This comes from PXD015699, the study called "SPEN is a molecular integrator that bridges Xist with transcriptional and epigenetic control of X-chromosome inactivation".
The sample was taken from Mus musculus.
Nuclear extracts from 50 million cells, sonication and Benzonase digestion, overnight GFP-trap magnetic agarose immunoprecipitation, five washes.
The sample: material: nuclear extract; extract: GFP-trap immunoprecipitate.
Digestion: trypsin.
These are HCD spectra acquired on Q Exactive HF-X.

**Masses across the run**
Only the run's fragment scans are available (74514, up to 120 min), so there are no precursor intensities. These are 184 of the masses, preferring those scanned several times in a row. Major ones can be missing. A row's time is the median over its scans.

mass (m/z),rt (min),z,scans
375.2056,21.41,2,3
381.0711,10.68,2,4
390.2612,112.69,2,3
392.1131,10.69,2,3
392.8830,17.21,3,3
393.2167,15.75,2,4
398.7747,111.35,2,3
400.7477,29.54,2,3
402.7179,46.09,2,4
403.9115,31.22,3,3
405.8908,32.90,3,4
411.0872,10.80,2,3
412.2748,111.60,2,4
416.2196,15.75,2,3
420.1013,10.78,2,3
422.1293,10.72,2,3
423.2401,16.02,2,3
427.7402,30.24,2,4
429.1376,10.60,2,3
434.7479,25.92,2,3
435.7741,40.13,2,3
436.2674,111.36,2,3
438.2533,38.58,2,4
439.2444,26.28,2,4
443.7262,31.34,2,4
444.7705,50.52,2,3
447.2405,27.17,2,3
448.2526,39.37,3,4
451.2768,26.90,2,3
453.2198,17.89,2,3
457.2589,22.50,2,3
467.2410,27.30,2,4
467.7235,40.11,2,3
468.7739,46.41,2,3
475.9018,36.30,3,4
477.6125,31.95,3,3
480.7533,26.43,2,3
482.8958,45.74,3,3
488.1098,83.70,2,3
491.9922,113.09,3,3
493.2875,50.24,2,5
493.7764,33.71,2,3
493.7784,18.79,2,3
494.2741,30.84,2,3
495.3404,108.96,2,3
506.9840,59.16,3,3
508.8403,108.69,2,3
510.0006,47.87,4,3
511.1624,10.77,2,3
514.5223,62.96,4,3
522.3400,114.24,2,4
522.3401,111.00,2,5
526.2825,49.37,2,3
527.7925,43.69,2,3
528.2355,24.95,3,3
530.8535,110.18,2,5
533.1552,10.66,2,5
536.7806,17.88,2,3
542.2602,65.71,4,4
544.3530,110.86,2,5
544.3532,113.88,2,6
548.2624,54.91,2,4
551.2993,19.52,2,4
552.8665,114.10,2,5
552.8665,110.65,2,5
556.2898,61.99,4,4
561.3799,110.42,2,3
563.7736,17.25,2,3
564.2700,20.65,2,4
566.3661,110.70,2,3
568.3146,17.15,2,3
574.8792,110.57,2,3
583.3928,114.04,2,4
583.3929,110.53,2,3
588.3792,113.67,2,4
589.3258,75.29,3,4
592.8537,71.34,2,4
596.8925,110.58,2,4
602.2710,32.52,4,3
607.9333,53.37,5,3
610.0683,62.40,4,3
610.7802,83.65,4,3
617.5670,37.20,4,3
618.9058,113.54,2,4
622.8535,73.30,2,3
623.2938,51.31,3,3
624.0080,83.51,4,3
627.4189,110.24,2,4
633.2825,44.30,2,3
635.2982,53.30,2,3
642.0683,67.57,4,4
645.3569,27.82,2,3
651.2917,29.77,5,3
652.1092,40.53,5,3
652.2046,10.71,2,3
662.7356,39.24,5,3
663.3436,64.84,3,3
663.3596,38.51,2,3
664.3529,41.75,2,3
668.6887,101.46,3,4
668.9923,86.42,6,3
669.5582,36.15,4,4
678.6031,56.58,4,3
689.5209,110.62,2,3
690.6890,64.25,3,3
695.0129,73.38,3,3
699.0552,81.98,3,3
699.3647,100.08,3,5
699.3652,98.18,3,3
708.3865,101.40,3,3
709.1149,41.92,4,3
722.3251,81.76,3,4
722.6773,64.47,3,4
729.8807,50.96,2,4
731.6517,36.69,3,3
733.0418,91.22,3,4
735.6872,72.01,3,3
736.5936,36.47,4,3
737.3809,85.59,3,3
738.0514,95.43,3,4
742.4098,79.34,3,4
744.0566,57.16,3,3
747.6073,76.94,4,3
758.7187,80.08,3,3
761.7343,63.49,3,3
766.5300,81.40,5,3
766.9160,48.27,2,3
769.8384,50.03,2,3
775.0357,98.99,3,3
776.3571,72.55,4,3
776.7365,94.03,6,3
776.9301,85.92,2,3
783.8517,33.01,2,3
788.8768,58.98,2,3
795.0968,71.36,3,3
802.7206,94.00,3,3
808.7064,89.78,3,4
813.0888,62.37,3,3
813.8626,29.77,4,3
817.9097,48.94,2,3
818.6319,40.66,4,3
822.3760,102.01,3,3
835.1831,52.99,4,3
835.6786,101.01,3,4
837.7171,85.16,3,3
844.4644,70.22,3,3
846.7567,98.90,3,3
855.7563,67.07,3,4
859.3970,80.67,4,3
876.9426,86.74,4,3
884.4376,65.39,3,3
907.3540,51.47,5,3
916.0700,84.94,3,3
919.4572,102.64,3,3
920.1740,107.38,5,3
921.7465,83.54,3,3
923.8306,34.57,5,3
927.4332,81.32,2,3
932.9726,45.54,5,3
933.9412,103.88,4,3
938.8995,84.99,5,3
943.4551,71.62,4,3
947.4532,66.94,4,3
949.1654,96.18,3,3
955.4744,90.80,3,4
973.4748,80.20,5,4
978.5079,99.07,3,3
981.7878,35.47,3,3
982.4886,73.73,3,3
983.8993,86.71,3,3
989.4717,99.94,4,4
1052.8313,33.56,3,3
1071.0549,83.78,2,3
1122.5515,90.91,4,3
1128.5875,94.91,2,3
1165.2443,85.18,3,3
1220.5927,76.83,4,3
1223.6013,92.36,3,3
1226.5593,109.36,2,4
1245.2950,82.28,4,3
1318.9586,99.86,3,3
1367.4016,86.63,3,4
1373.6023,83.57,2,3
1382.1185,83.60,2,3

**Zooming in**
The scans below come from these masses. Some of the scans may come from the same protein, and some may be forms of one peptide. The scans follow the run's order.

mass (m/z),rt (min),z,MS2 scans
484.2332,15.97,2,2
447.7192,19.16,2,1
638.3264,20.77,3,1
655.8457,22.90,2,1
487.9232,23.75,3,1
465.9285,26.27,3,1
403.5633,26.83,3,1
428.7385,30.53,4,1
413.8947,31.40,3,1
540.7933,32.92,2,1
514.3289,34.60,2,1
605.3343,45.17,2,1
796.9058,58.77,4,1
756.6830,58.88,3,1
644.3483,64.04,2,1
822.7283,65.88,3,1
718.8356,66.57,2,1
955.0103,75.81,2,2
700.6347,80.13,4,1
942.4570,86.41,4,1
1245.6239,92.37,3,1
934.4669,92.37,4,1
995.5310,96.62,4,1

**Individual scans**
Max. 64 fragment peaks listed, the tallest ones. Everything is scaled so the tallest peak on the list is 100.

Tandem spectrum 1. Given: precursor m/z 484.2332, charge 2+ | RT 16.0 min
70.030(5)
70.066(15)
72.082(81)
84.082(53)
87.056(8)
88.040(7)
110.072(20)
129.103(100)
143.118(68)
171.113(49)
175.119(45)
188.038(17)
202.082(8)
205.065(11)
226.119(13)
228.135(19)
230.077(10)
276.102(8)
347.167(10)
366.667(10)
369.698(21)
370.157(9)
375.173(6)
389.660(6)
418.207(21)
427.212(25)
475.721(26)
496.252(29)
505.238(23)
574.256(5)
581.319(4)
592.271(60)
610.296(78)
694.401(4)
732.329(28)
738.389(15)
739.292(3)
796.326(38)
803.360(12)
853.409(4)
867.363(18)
Candidate sequences:
1. NDKNSSFR (99%)
Ions assigned: 84.082 immonium K-17, 87.056 a1, 88.040 immonium D, 175.119 y1, 202.082 a2, 230.077 b2, 369.698 y6^2+, 418.207 y7-18^2+, 427.212 y7^2+, 475.721 precursor-17^2+, 496.252 y4, 610.296 y5, 738.389 y6, 853.409 y7

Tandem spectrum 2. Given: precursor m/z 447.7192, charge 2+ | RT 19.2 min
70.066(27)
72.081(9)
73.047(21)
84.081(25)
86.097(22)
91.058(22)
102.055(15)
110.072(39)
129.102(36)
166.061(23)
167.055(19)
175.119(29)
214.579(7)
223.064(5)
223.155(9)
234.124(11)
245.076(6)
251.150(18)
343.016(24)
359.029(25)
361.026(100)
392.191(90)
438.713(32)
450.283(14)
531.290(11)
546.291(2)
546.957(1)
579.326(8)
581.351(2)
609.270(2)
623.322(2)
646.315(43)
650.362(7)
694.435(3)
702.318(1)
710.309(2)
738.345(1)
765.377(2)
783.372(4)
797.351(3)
Candidate sequences:
1. EDAEKFR (98%)
Ions assigned: 84.081 immonium K-17, 102.055 a1, 175.119 y1, 245.076 b2, 438.713 precursor-18^2+, 450.283 y3, 579.326 y4, 650.362 y5

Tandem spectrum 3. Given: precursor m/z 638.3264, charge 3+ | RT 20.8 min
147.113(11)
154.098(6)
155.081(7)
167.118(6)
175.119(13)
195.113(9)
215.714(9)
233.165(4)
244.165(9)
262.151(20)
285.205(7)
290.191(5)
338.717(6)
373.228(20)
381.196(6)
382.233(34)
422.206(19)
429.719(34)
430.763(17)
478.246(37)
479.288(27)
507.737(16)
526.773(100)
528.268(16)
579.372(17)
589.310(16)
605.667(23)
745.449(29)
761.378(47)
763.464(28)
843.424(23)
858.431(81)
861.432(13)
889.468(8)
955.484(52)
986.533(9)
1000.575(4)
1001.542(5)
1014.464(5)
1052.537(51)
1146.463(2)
Candidate sequences:
1. IASMSASLPPPTGKCNNPK (90%)
Ions assigned: 147.113 y1, 167.118 b2-18, 244.165 y2, 422.206 y8-18^2+, 528.268 y10^2+, 761.378 b8, 843.424 y8-18, 858.431 b9, 861.432 y8, 955.484 b10, 1052.537 b11

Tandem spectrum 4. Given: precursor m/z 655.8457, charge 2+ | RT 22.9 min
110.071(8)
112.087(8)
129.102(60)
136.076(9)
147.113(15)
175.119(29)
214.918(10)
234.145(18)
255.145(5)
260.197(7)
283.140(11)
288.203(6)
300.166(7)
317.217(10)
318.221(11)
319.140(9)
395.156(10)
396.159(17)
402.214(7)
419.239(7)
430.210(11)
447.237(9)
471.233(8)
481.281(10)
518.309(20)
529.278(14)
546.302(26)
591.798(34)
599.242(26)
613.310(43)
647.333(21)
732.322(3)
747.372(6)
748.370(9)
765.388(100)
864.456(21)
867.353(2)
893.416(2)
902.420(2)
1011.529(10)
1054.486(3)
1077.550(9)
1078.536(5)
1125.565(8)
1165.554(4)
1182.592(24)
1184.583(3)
Candidate sequences:
1. KGNFVPYRDSK (99%)
Ions assigned: 112.087 immonium R-17, 129.102 y1-18, 136.076 immonium Y, 147.113 y1, 234.145 y2, 283.140 b3-17, 300.166 b3, 319.140 int GNF, 419.239 a4, 430.210 b4-17, 447.237 b4, 518.309 a5, 529.278 b5-17, 546.302 b5, 591.798 y10^2+, 647.333 precursor-17^2+, 747.372 y6-18, 748.370 y6-17, 765.388 y6, 864.456 y7, 1011.529 y8, 1077.550 b9, 1125.565 y9, 1165.554 y10-17, 1182.592 y10

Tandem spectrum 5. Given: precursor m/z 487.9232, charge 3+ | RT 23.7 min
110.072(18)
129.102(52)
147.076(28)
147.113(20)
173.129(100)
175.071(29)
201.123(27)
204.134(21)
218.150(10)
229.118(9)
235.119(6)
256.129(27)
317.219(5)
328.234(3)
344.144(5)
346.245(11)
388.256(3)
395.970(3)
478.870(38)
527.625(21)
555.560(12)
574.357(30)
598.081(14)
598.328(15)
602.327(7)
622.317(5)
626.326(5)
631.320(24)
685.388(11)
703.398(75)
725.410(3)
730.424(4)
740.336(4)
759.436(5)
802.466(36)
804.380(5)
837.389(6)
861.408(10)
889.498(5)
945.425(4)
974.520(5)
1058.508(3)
Candidate sequences:
1. SIASESQENKAIGK (99%)
Ions assigned: 129.102 y1-18, 147.113 y1, 173.129 a2, 201.123 b2, 204.134 y2, 317.219 y3, 388.256 y4, 622.317 y12-18^2+, 631.320 y12^2+, 759.436 y7, 974.520 y9

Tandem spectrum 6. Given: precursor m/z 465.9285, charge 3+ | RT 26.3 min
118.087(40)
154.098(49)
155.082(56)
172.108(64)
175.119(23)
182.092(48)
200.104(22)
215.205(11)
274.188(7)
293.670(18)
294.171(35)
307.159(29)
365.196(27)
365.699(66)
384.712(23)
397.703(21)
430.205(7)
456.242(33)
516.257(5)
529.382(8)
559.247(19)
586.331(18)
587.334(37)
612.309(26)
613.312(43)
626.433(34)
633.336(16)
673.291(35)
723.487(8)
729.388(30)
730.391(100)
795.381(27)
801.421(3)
Candidate sequences:
1. RESGENPPLKLR (90%)
Ions assigned: 175.119 y1, 430.205 b4, 529.382 y4, 559.247 b5, 626.433 y5, 673.291 b6, 723.487 y6

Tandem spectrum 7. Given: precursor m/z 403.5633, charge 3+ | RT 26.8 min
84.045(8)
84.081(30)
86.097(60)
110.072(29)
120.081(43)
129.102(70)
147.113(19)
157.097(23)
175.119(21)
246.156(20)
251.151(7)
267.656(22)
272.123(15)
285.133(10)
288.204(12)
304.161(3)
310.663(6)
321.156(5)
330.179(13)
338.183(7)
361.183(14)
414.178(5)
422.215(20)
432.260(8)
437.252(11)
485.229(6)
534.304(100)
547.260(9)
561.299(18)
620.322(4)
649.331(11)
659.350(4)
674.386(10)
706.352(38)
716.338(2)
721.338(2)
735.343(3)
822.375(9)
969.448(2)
Candidate sequences:
1. HLNGLLEERK (99%)
Ions assigned: 84.045 immonium E-18, 84.081 immonium K-17, 86.097 immonium L/I, 110.072 immonium H, 129.102 y1-18, 147.113 y1, 251.151 b2, 422.215 b4, 432.260 y3, 561.299 y4, 674.386 y5
Looks chimeric with: VGDPVYR [z=2] - 157.097 b2, 175.119 y1, 272.123 b3, 338.183 y2, 437.252 y3, 534.304 y4, 649.331 y5, 706.352 y6

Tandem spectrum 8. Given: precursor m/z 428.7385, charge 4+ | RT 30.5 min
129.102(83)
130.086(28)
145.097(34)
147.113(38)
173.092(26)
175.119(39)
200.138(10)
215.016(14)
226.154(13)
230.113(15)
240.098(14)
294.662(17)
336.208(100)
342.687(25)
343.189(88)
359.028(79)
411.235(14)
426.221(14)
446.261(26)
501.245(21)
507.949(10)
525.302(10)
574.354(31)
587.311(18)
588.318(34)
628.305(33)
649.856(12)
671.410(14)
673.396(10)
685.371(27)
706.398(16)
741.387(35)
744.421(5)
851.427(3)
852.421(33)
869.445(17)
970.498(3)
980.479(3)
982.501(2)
Candidate sequences:
1. ATQINIREDPKEGIK (99%)
Ions assigned: 129.102 y1-18, 130.086 y1-17, 145.097 a2, 147.113 y1, 173.092 b2, 336.208 y6^2+, 446.261 y4, 525.302 int PKEGI, 574.354 y5, 649.856 y11^2+, 671.410 y6, 706.398 y12^2+

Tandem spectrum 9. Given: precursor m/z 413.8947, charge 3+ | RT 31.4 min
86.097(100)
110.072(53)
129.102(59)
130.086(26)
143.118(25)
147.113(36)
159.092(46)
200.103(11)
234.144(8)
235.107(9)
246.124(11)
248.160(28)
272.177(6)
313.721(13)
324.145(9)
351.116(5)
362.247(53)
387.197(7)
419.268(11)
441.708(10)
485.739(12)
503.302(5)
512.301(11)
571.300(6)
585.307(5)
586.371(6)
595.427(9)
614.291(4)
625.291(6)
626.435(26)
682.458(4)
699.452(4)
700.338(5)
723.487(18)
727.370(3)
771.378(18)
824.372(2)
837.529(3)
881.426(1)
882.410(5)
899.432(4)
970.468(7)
Candidate sequences:
1. ESGENPPLKLR (99%)
Ions assigned: 86.097 immonium L/I, 313.721 y5^2+, 362.247 y6^2+, 419.268 y7^2+, 512.301 y9^2+, 626.435 y5, 723.487 y6, 824.372 b8, 837.529 y7
Looks chimeric with: TGLAQAEHWTK [z=3] - 147.113 y1, 248.160 y2, 571.300 y4, 700.338 y5, 771.378 y6, 899.432 y7, 970.468 y8

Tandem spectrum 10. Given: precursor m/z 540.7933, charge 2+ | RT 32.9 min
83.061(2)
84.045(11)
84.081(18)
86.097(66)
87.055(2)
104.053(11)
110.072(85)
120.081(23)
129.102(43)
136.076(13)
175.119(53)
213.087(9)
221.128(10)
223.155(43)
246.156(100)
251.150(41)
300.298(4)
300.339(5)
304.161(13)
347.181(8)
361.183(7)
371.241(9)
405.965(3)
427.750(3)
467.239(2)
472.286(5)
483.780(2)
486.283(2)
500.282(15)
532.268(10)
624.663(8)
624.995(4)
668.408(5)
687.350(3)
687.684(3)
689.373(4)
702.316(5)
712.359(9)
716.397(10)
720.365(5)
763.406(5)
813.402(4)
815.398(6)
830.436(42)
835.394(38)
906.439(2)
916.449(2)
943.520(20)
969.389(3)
Candidate sequences:
1. HLNGLLEER (99%)
Ions assigned: 84.045 immonium E-18, 86.097 immonium L/I, 87.055 immonium N, 110.072 immonium H, 175.119 y1, 223.155 a2, 251.150 b2, 304.161 y2, 347.181 b3-18, 716.397 y6, 813.402 y7-17, 830.436 y7, 943.520 y8

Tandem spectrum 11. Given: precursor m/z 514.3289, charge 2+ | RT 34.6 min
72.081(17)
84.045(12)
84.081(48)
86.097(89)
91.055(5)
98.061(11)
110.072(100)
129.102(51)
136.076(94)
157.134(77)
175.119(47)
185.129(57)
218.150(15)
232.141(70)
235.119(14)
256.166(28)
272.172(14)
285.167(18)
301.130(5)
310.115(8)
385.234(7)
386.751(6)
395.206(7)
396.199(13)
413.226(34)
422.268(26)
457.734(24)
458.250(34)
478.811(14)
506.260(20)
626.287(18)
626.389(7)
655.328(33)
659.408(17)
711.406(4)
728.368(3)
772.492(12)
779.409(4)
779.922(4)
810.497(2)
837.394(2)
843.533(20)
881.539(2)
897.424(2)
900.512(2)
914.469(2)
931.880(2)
Candidate sequences:
1. ALALKEALAK (99%)
Ions assigned: 84.045 immonium E-18, 84.081 immonium K-17, 86.097 immonium L/I, 129.102 y1-18, 157.134 a2, 185.129 b2, 218.150 y2, 256.166 b3, 386.751 y7^2+, 422.268 y8^2+, 478.811 y9^2+, 626.389 b6, 659.408 y6, 772.492 y7, 843.533 y8, 881.539 b9

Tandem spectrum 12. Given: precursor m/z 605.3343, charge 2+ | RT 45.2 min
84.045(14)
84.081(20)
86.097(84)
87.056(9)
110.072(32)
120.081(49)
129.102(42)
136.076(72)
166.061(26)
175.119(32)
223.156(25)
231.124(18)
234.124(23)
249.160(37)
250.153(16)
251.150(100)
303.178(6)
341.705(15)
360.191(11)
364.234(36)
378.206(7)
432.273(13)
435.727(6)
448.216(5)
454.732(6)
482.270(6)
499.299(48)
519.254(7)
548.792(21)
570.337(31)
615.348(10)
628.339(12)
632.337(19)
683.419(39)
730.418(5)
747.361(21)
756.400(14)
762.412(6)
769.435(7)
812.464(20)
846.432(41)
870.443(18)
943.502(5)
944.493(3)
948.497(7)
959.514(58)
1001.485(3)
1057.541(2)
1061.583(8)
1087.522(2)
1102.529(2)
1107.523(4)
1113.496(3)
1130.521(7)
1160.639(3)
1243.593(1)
Candidate sequences:
1. LHLVDLAGSER (98%)
Ions assigned: 84.045 immonium E-18, 86.097 immonium L/I, 110.072 immonium H, 175.119 y1, 223.156 a2, 251.150 b2, 364.234 b3, 448.216 y4, 519.254 y5, 548.792 y10^2+, 632.337 y6, 747.361 y7, 846.432 y8, 959.514 y9

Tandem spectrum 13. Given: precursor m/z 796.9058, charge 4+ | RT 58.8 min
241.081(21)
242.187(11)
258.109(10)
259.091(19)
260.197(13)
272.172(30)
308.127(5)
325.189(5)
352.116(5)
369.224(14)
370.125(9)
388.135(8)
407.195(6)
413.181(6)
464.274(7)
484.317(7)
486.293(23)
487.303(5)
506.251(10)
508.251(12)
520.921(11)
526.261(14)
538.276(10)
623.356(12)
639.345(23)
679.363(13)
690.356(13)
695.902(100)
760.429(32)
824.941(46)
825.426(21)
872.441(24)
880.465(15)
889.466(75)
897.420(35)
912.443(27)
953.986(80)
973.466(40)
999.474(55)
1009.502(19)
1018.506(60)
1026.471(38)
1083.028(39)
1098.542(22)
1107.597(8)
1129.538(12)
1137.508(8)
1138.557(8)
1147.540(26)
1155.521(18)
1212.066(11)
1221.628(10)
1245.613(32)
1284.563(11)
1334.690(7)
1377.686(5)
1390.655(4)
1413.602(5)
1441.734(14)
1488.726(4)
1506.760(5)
Candidate sequences:
1. ILKEMCDADQVQLKQPVFVSSSDHPELK (90%)
Ions assigned: 242.187 y2-18, 260.197 y2, 325.189 int QPV, 484.317 b4, 486.293 y4, 623.356 y5, 872.441 b15^2+, 912.443 y8, 999.474 y9, 1098.542 y10, 1245.613 y11, 1441.734 y13

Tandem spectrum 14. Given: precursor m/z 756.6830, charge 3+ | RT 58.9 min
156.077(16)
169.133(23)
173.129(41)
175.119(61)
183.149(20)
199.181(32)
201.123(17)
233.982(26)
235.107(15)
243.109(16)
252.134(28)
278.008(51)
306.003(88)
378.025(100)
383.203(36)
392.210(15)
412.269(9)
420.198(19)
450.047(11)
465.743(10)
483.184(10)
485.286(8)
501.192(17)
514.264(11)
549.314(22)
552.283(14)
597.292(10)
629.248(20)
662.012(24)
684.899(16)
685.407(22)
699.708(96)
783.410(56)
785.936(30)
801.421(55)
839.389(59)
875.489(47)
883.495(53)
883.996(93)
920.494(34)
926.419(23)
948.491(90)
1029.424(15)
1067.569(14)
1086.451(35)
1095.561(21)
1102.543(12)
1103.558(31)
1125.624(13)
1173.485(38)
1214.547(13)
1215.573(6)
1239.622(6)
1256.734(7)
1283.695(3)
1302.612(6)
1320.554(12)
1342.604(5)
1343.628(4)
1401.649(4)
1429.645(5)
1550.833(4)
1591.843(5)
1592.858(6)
Candidate sequences:
1. RALASNTSFFSGCSPIQEESH (99%)
Ions assigned: 156.077 y1, 243.109 y2, 392.210 b8-18^2+, 412.269 b4, 420.198 y7^2+, 465.743 b9-18^2+, 483.184 y4-18, 501.192 y4, 597.292 int PIQEE, 629.248 y5, 783.410 b8-18, 801.421 b8, 839.389 y7, 920.494 a9, 926.419 y8, 948.491 b9, 1029.424 y9, 1067.569 a10, 1086.451 y10, 1095.561 b10, 1173.485 y11, 1239.622 b12, 1320.554 y12, 1401.649 a14, 1429.645 b14

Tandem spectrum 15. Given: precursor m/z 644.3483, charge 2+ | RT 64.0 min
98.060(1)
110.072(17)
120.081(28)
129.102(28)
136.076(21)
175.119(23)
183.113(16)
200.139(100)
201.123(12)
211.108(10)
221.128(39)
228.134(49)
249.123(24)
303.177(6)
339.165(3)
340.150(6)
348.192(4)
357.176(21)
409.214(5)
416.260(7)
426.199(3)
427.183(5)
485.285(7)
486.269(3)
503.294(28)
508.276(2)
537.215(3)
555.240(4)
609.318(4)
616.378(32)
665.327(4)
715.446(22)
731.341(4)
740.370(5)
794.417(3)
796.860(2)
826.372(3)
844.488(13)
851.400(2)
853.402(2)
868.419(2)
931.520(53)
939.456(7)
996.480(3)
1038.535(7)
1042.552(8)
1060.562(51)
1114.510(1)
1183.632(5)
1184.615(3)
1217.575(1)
Candidate sequences:
1. NLESEVLSLQR (99%)
Ions assigned: 175.119 y1, 183.113 int LS-18, 200.139 a2, 201.123 int LS, 211.108 b2-17, 228.134 b2, 303.177 y2, 339.165 b3-18, 340.150 b3-17, 357.176 b3, 416.260 y3, 426.199 b4-18, 427.183 b4-17, 485.285 y4-18, 486.269 y4-17, 503.294 y4, 555.240 b5-18, 616.378 y5, 715.446 y6, 844.488 y7, 931.520 y8, 1042.552 y9-18, 1060.562 y9
Looks chimeric with: TFVAQMTVFDK [z=2] - 249.123 b2, 348.192 b3, 508.276 y4, 868.419 y7, 939.456 y8, 1038.535 y9

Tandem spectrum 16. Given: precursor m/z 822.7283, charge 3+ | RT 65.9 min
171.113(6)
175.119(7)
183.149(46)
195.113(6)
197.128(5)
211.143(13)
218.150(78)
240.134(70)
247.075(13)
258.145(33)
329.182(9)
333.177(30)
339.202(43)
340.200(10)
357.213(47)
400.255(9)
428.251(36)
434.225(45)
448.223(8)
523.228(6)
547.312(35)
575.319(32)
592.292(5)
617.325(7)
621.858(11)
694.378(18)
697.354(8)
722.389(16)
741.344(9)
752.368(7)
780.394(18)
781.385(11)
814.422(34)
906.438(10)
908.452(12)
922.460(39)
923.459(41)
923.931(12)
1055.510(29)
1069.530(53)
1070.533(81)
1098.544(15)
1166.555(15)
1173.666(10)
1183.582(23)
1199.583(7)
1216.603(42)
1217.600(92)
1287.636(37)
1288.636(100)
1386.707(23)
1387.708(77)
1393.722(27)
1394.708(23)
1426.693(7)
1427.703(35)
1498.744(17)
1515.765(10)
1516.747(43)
Candidate sequences:
1. MTQNDNQLQPIQFQYQDNIK (90%)
Ions assigned: 357.213 y3-17, 592.292 y9^2+, 617.325 y5, 697.354 y11^2+, 780.394 y6, 908.452 y7, 1055.510 y8, 1166.555 y9-17, 1183.582 y9, 1393.722 y11

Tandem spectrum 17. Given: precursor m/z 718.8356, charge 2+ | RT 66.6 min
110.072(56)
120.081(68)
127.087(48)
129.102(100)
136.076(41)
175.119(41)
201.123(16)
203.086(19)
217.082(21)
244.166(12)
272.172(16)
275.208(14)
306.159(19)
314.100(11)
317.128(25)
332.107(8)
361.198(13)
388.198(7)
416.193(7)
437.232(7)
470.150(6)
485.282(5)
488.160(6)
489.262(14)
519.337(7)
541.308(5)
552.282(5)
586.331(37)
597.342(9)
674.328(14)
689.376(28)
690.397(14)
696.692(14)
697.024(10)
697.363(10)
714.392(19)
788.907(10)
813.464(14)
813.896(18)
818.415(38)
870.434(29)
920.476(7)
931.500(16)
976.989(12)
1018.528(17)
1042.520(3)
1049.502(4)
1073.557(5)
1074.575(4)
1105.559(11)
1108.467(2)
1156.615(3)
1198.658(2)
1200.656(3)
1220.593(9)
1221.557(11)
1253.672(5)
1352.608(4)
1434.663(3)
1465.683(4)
Candidate sequences:
1. DTDSSLESLQWR (99%)
Ions assigned: 175.119 y1, 217.082 b2, 314.100 b3-18, 332.107 b3, 361.198 y2, 488.160 b5-18, 489.262 y3, 689.376 y5, 818.415 y6, 931.500 y7, 1018.528 y8, 1105.559 y9, 1220.593 y10

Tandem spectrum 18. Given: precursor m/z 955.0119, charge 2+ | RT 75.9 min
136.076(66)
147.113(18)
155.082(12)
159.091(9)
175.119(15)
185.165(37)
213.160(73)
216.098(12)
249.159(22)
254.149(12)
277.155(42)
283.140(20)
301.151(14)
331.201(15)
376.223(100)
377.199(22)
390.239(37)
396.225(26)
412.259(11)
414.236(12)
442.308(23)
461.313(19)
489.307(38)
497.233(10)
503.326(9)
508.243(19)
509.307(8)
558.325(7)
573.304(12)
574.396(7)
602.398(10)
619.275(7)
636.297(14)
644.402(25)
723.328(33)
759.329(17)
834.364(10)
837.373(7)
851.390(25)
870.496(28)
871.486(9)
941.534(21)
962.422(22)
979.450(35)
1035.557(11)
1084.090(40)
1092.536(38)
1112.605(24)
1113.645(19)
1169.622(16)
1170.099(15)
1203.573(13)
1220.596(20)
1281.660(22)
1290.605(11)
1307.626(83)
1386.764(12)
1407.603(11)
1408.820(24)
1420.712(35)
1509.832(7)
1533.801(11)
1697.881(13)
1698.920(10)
Candidate sequences:
1. VLYLLSQLQQSQMTEK (99%)
Ions assigned: 136.076 immonium Y, 147.113 y1, 185.165 a2, 213.160 b2, 216.098 int SQ, 249.159 int LY-28, 277.155 int LY, 376.223 b3, 377.199 y3, 390.239 int LYL, 461.313 a4, 489.307 b4, 503.326 int LYLL, 508.243 y4, 574.396 a5, 602.398 b5, 619.275 y5-17, 636.297 y5, 723.328 y6, 834.364 y7-17, 851.390 y7, 962.422 y8-17, 979.450 y8, 1092.536 y9, 1203.573 y10-17, 1220.596 y10, 1290.605 y11-17, 1307.626 y11, 1420.712 y12, 1533.801 y13

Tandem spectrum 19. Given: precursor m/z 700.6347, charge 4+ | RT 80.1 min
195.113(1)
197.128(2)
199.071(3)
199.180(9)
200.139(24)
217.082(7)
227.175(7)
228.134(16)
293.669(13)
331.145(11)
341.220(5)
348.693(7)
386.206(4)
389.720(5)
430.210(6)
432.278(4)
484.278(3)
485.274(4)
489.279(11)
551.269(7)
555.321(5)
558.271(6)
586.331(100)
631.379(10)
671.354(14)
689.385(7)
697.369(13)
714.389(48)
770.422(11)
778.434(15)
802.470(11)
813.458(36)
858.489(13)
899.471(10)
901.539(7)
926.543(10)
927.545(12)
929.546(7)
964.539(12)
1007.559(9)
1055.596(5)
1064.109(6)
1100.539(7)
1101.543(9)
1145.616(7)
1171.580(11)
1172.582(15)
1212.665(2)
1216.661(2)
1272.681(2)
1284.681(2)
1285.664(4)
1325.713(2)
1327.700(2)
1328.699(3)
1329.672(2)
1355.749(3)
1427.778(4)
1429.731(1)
Candidate sequences:
1. NLESEVLSLQREKEELVLELQTAK at M+1 (90%)
Ions assigned: 200.139 a2, 228.134 b2, 689.385 y6, 802.470 y7, 901.539 y8, 1007.559 y17^2+, 1055.596 y18-17^2+, 1064.109 y18^2+, 1212.665 y21-18^2+

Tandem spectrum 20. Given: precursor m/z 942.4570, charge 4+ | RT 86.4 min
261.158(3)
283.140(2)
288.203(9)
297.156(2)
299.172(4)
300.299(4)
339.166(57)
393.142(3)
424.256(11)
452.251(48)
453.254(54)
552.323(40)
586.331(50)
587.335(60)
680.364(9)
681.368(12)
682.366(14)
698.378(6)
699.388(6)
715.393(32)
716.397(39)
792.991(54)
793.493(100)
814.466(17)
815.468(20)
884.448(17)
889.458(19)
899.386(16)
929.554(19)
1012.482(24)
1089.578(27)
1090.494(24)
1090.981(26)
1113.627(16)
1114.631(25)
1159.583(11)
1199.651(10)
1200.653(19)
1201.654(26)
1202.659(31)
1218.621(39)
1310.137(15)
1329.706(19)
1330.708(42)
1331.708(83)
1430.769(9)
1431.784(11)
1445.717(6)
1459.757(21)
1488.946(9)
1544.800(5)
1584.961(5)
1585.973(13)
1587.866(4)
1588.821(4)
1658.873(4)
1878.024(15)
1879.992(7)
Candidate sequences:
1. RTFSYDEIHGQDSGAEDSIAKQIESLETELELR (90%)
Ions assigned: 288.203 y2, 889.458 y7, 899.386 b7, 1012.482 b8, 1089.578 y9, 1090.494 b20^2+, 1159.583 y21^2+, 1218.621 y10, 1331.708 y11, 1459.757 y12, 1587.866 y13, 1658.873 y14

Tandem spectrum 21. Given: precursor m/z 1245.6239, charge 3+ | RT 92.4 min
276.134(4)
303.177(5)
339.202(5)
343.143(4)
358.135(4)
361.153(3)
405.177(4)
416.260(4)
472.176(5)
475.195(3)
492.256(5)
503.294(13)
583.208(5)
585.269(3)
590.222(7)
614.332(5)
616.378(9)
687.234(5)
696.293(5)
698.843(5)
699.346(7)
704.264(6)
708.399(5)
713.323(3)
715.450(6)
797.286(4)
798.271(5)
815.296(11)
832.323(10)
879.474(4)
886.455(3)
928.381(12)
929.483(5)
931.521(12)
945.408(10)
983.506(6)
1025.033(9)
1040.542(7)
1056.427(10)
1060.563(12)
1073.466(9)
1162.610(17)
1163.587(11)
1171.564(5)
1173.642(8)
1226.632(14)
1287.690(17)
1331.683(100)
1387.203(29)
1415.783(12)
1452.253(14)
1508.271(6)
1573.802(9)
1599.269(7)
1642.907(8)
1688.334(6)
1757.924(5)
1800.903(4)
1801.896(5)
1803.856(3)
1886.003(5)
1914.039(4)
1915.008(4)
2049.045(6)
Relative to scan 16, this peptide measures about 1268.69 Da heavier. Shifted by that mass, divided by the ion's charge: that scan's y5 to 1886.003 (y16 here), y6 to 2049.045 (y17 here), y9^2+ to 1226.632 (y20^2+ here), y11^2+ to 1331.683 (y22^2+ here).
Candidate sequences:
1. MTQNDNQLQPIQFQYQDNIKNLESEVLSLQR (99%)
Ions assigned: 276.134 int QF, 303.177 y2, 339.202 int LQP, 343.143 b3-18, 358.135 int QND, 361.153 b3, 416.260 y3, 472.176 int QNDN, 475.195 b4, 503.294 y4, 590.222 b5, 614.332 int PIQFQ, 616.378 y5, 687.234 b6-17, 704.264 b6, 708.399 y12^2+, 715.450 y6, 815.296 b7-17, 832.323 b7, 879.474 y15^2+, 928.381 b8-17, 931.521 y8, 945.408 b8, 1025.033 y17^2+, 1056.427 b9-17, 1060.563 y9, 1073.466 b9, 1162.610 y19^2+, 1173.642 y10, 1226.632 y20^2+, 1287.690 y11, 1331.683 y22^2+, 1387.203 y23-17^2+, 1415.783 y12, 1452.253 y24^2+, 1642.907 y14, 1757.924 y15, 1886.003 y16, 2049.045 y17

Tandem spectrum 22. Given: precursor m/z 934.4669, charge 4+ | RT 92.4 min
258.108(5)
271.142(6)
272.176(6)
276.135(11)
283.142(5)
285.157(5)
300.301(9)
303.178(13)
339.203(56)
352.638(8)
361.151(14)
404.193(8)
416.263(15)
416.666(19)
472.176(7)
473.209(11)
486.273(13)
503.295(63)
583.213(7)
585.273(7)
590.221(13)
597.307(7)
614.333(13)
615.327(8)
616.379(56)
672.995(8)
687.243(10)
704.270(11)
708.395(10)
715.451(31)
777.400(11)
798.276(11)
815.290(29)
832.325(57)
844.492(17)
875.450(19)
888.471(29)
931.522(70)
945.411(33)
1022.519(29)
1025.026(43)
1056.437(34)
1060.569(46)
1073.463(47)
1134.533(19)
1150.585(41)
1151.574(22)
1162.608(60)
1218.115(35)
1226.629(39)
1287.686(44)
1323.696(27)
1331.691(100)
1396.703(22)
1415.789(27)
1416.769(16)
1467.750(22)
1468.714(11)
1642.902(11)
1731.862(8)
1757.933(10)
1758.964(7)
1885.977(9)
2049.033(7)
Same neutral mass as scan 21, at another charge and at about the same time. Recurring here: that scan's y14, y15, y16, y17, y17^2+, y19^2+, y20^2+ and y22^2+.
Candidate sequences:
1. MTQNDNQLQPIQFQYQDNIKNLESEVLSLQR (99%)
Ions assigned: 276.135 int QF, 303.178 y2, 339.203 int LQP, 361.151 b3, 404.193 int QFQ, 416.263 y3, 472.176 int QNDN, 486.273 y4-17, 503.295 y4, 590.221 b5, 614.333 int PIQFQ, 616.379 y5, 687.243 b6-17, 704.270 b6, 708.395 y12^2+, 715.451 y6, 815.290 b7-17, 832.325 b7, 844.492 y7, 931.522 y8, 945.411 b8, 1025.026 y17^2+, 1056.437 b9-17, 1060.569 y9, 1073.463 b9, 1162.608 y19^2+, 1218.115 y20-17^2+, 1226.629 y20^2+, 1287.686 y11, 1331.691 y22^2+, 1415.789 y12, 1642.902 y14, 1757.933 y15, 1885.977 y16, 2049.033 y17

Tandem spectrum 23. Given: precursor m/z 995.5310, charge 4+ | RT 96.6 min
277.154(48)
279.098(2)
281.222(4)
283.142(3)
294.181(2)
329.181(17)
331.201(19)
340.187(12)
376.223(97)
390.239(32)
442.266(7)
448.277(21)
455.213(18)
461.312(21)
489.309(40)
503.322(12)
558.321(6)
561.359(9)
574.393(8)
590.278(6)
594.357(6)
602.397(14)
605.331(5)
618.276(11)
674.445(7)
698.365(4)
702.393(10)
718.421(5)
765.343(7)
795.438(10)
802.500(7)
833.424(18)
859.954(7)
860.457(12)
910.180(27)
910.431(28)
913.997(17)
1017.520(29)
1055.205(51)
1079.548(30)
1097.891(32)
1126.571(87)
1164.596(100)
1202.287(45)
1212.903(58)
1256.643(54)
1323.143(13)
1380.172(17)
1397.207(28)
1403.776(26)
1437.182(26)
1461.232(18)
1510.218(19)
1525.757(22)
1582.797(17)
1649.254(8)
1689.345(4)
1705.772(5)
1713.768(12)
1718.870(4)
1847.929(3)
Compared with scan 18, this peptide measures about 2070.09 Da heavier. Shared peaks include that scan's b3, b4 and b5.
Candidate sequences:
1. VLYLLSQLQQSQMTEKQLEESVSEKEQQLLSTLK (90%)
Ions assigned: 329.181 int LSQ, 376.223 b3, 390.239 int LYL, 442.266 int LLSQ, 448.277 y4, 461.312 a4, 489.309 b4, 503.322 int LYLL, 561.359 y5, 574.393 a5, 594.357 y10^2+, 602.397 b5, 674.445 y6, 702.393 y12^2+, 795.438 y14^2+, 802.500 y7, 859.954 y15^2+, 860.457 y15^2+ iso1, 1126.571 y29^3+, 1164.596 y20-18^2+, 1397.207 y24^2+, 1403.776 y12, 1461.232 y25^2+, 1689.345 y29^2+, 1847.929 y16

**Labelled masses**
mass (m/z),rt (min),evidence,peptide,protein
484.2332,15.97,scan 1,NDKNSSFR,Kif4
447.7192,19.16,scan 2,EDAEKFR,Kif4
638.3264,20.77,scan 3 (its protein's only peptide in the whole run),IASMSASLPPPTGKCNNPK,Zfp507 (rests on one peptide)
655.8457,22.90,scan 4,KGNFVPYRDSK,Kif4
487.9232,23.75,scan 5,SIASESQENKAIGK,Kif4
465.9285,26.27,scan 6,RESGENPPLKLR,Kif4
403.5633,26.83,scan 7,HLNGLLEERK,Kif4
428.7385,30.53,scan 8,ATQINIREDPKEGIK,Kif4
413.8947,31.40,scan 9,ESGENPPLKLR,Kif4
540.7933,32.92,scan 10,HLNGLLEER,Kif4
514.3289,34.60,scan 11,ALALKEALAK,Kif4
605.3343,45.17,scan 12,LHLVDLAGSER,Kif4 (or a close relative)
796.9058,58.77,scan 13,ILKEMCDADQVQLKQPVFVSSSDHPELK,Kif4
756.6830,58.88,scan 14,RALASNTSFFSGCSPIQEESH,Kif4
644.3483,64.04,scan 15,NLESEVLSLQR,Kif4
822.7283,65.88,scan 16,MTQNDNQLQPIQFQYQDNIK,Kif4
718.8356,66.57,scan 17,DTDSSLESLQWR,Morc1
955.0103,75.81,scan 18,VLYLLSQLQQSQMTEK,Kif4
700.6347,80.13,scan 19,NLESEVLSLQREKEELVLELQTAK at M+1,Kif4
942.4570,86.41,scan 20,RTFSYDEIHGQDSGAEDSIAKQIESLETELELR,Kif4
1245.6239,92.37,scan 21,MTQNDNQLQPIQFQYQDNIKNLESEVLSLQR,Kif4
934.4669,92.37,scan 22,MTQNDNQLQPIQFQYQDNIKNLESEVLSLQR,Kif4
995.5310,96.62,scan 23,VLYLLSQLQQSQMTEKQLEESVSEKEQQLLSTLK,Kif4

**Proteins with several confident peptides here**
- Scans 1, 2, 4, 5, 6, 7, 8, 9, 10, 11, 12, 13, 14, 15, 16, 18, 19, 20, 21, 22 and 23: 20 peptides of Chromosome-associated kinesin KIF4 (Kif4, P33174). These scans cover residues 159-173, 227-234, 237-247, 283-293, 533-542, 544-587, 657-663, 764-773, 786-797, 799-831, 932-965, 1166-1207 and 1211-1231 of its 1231 residues. 1 of the peptides could also come from a close relative.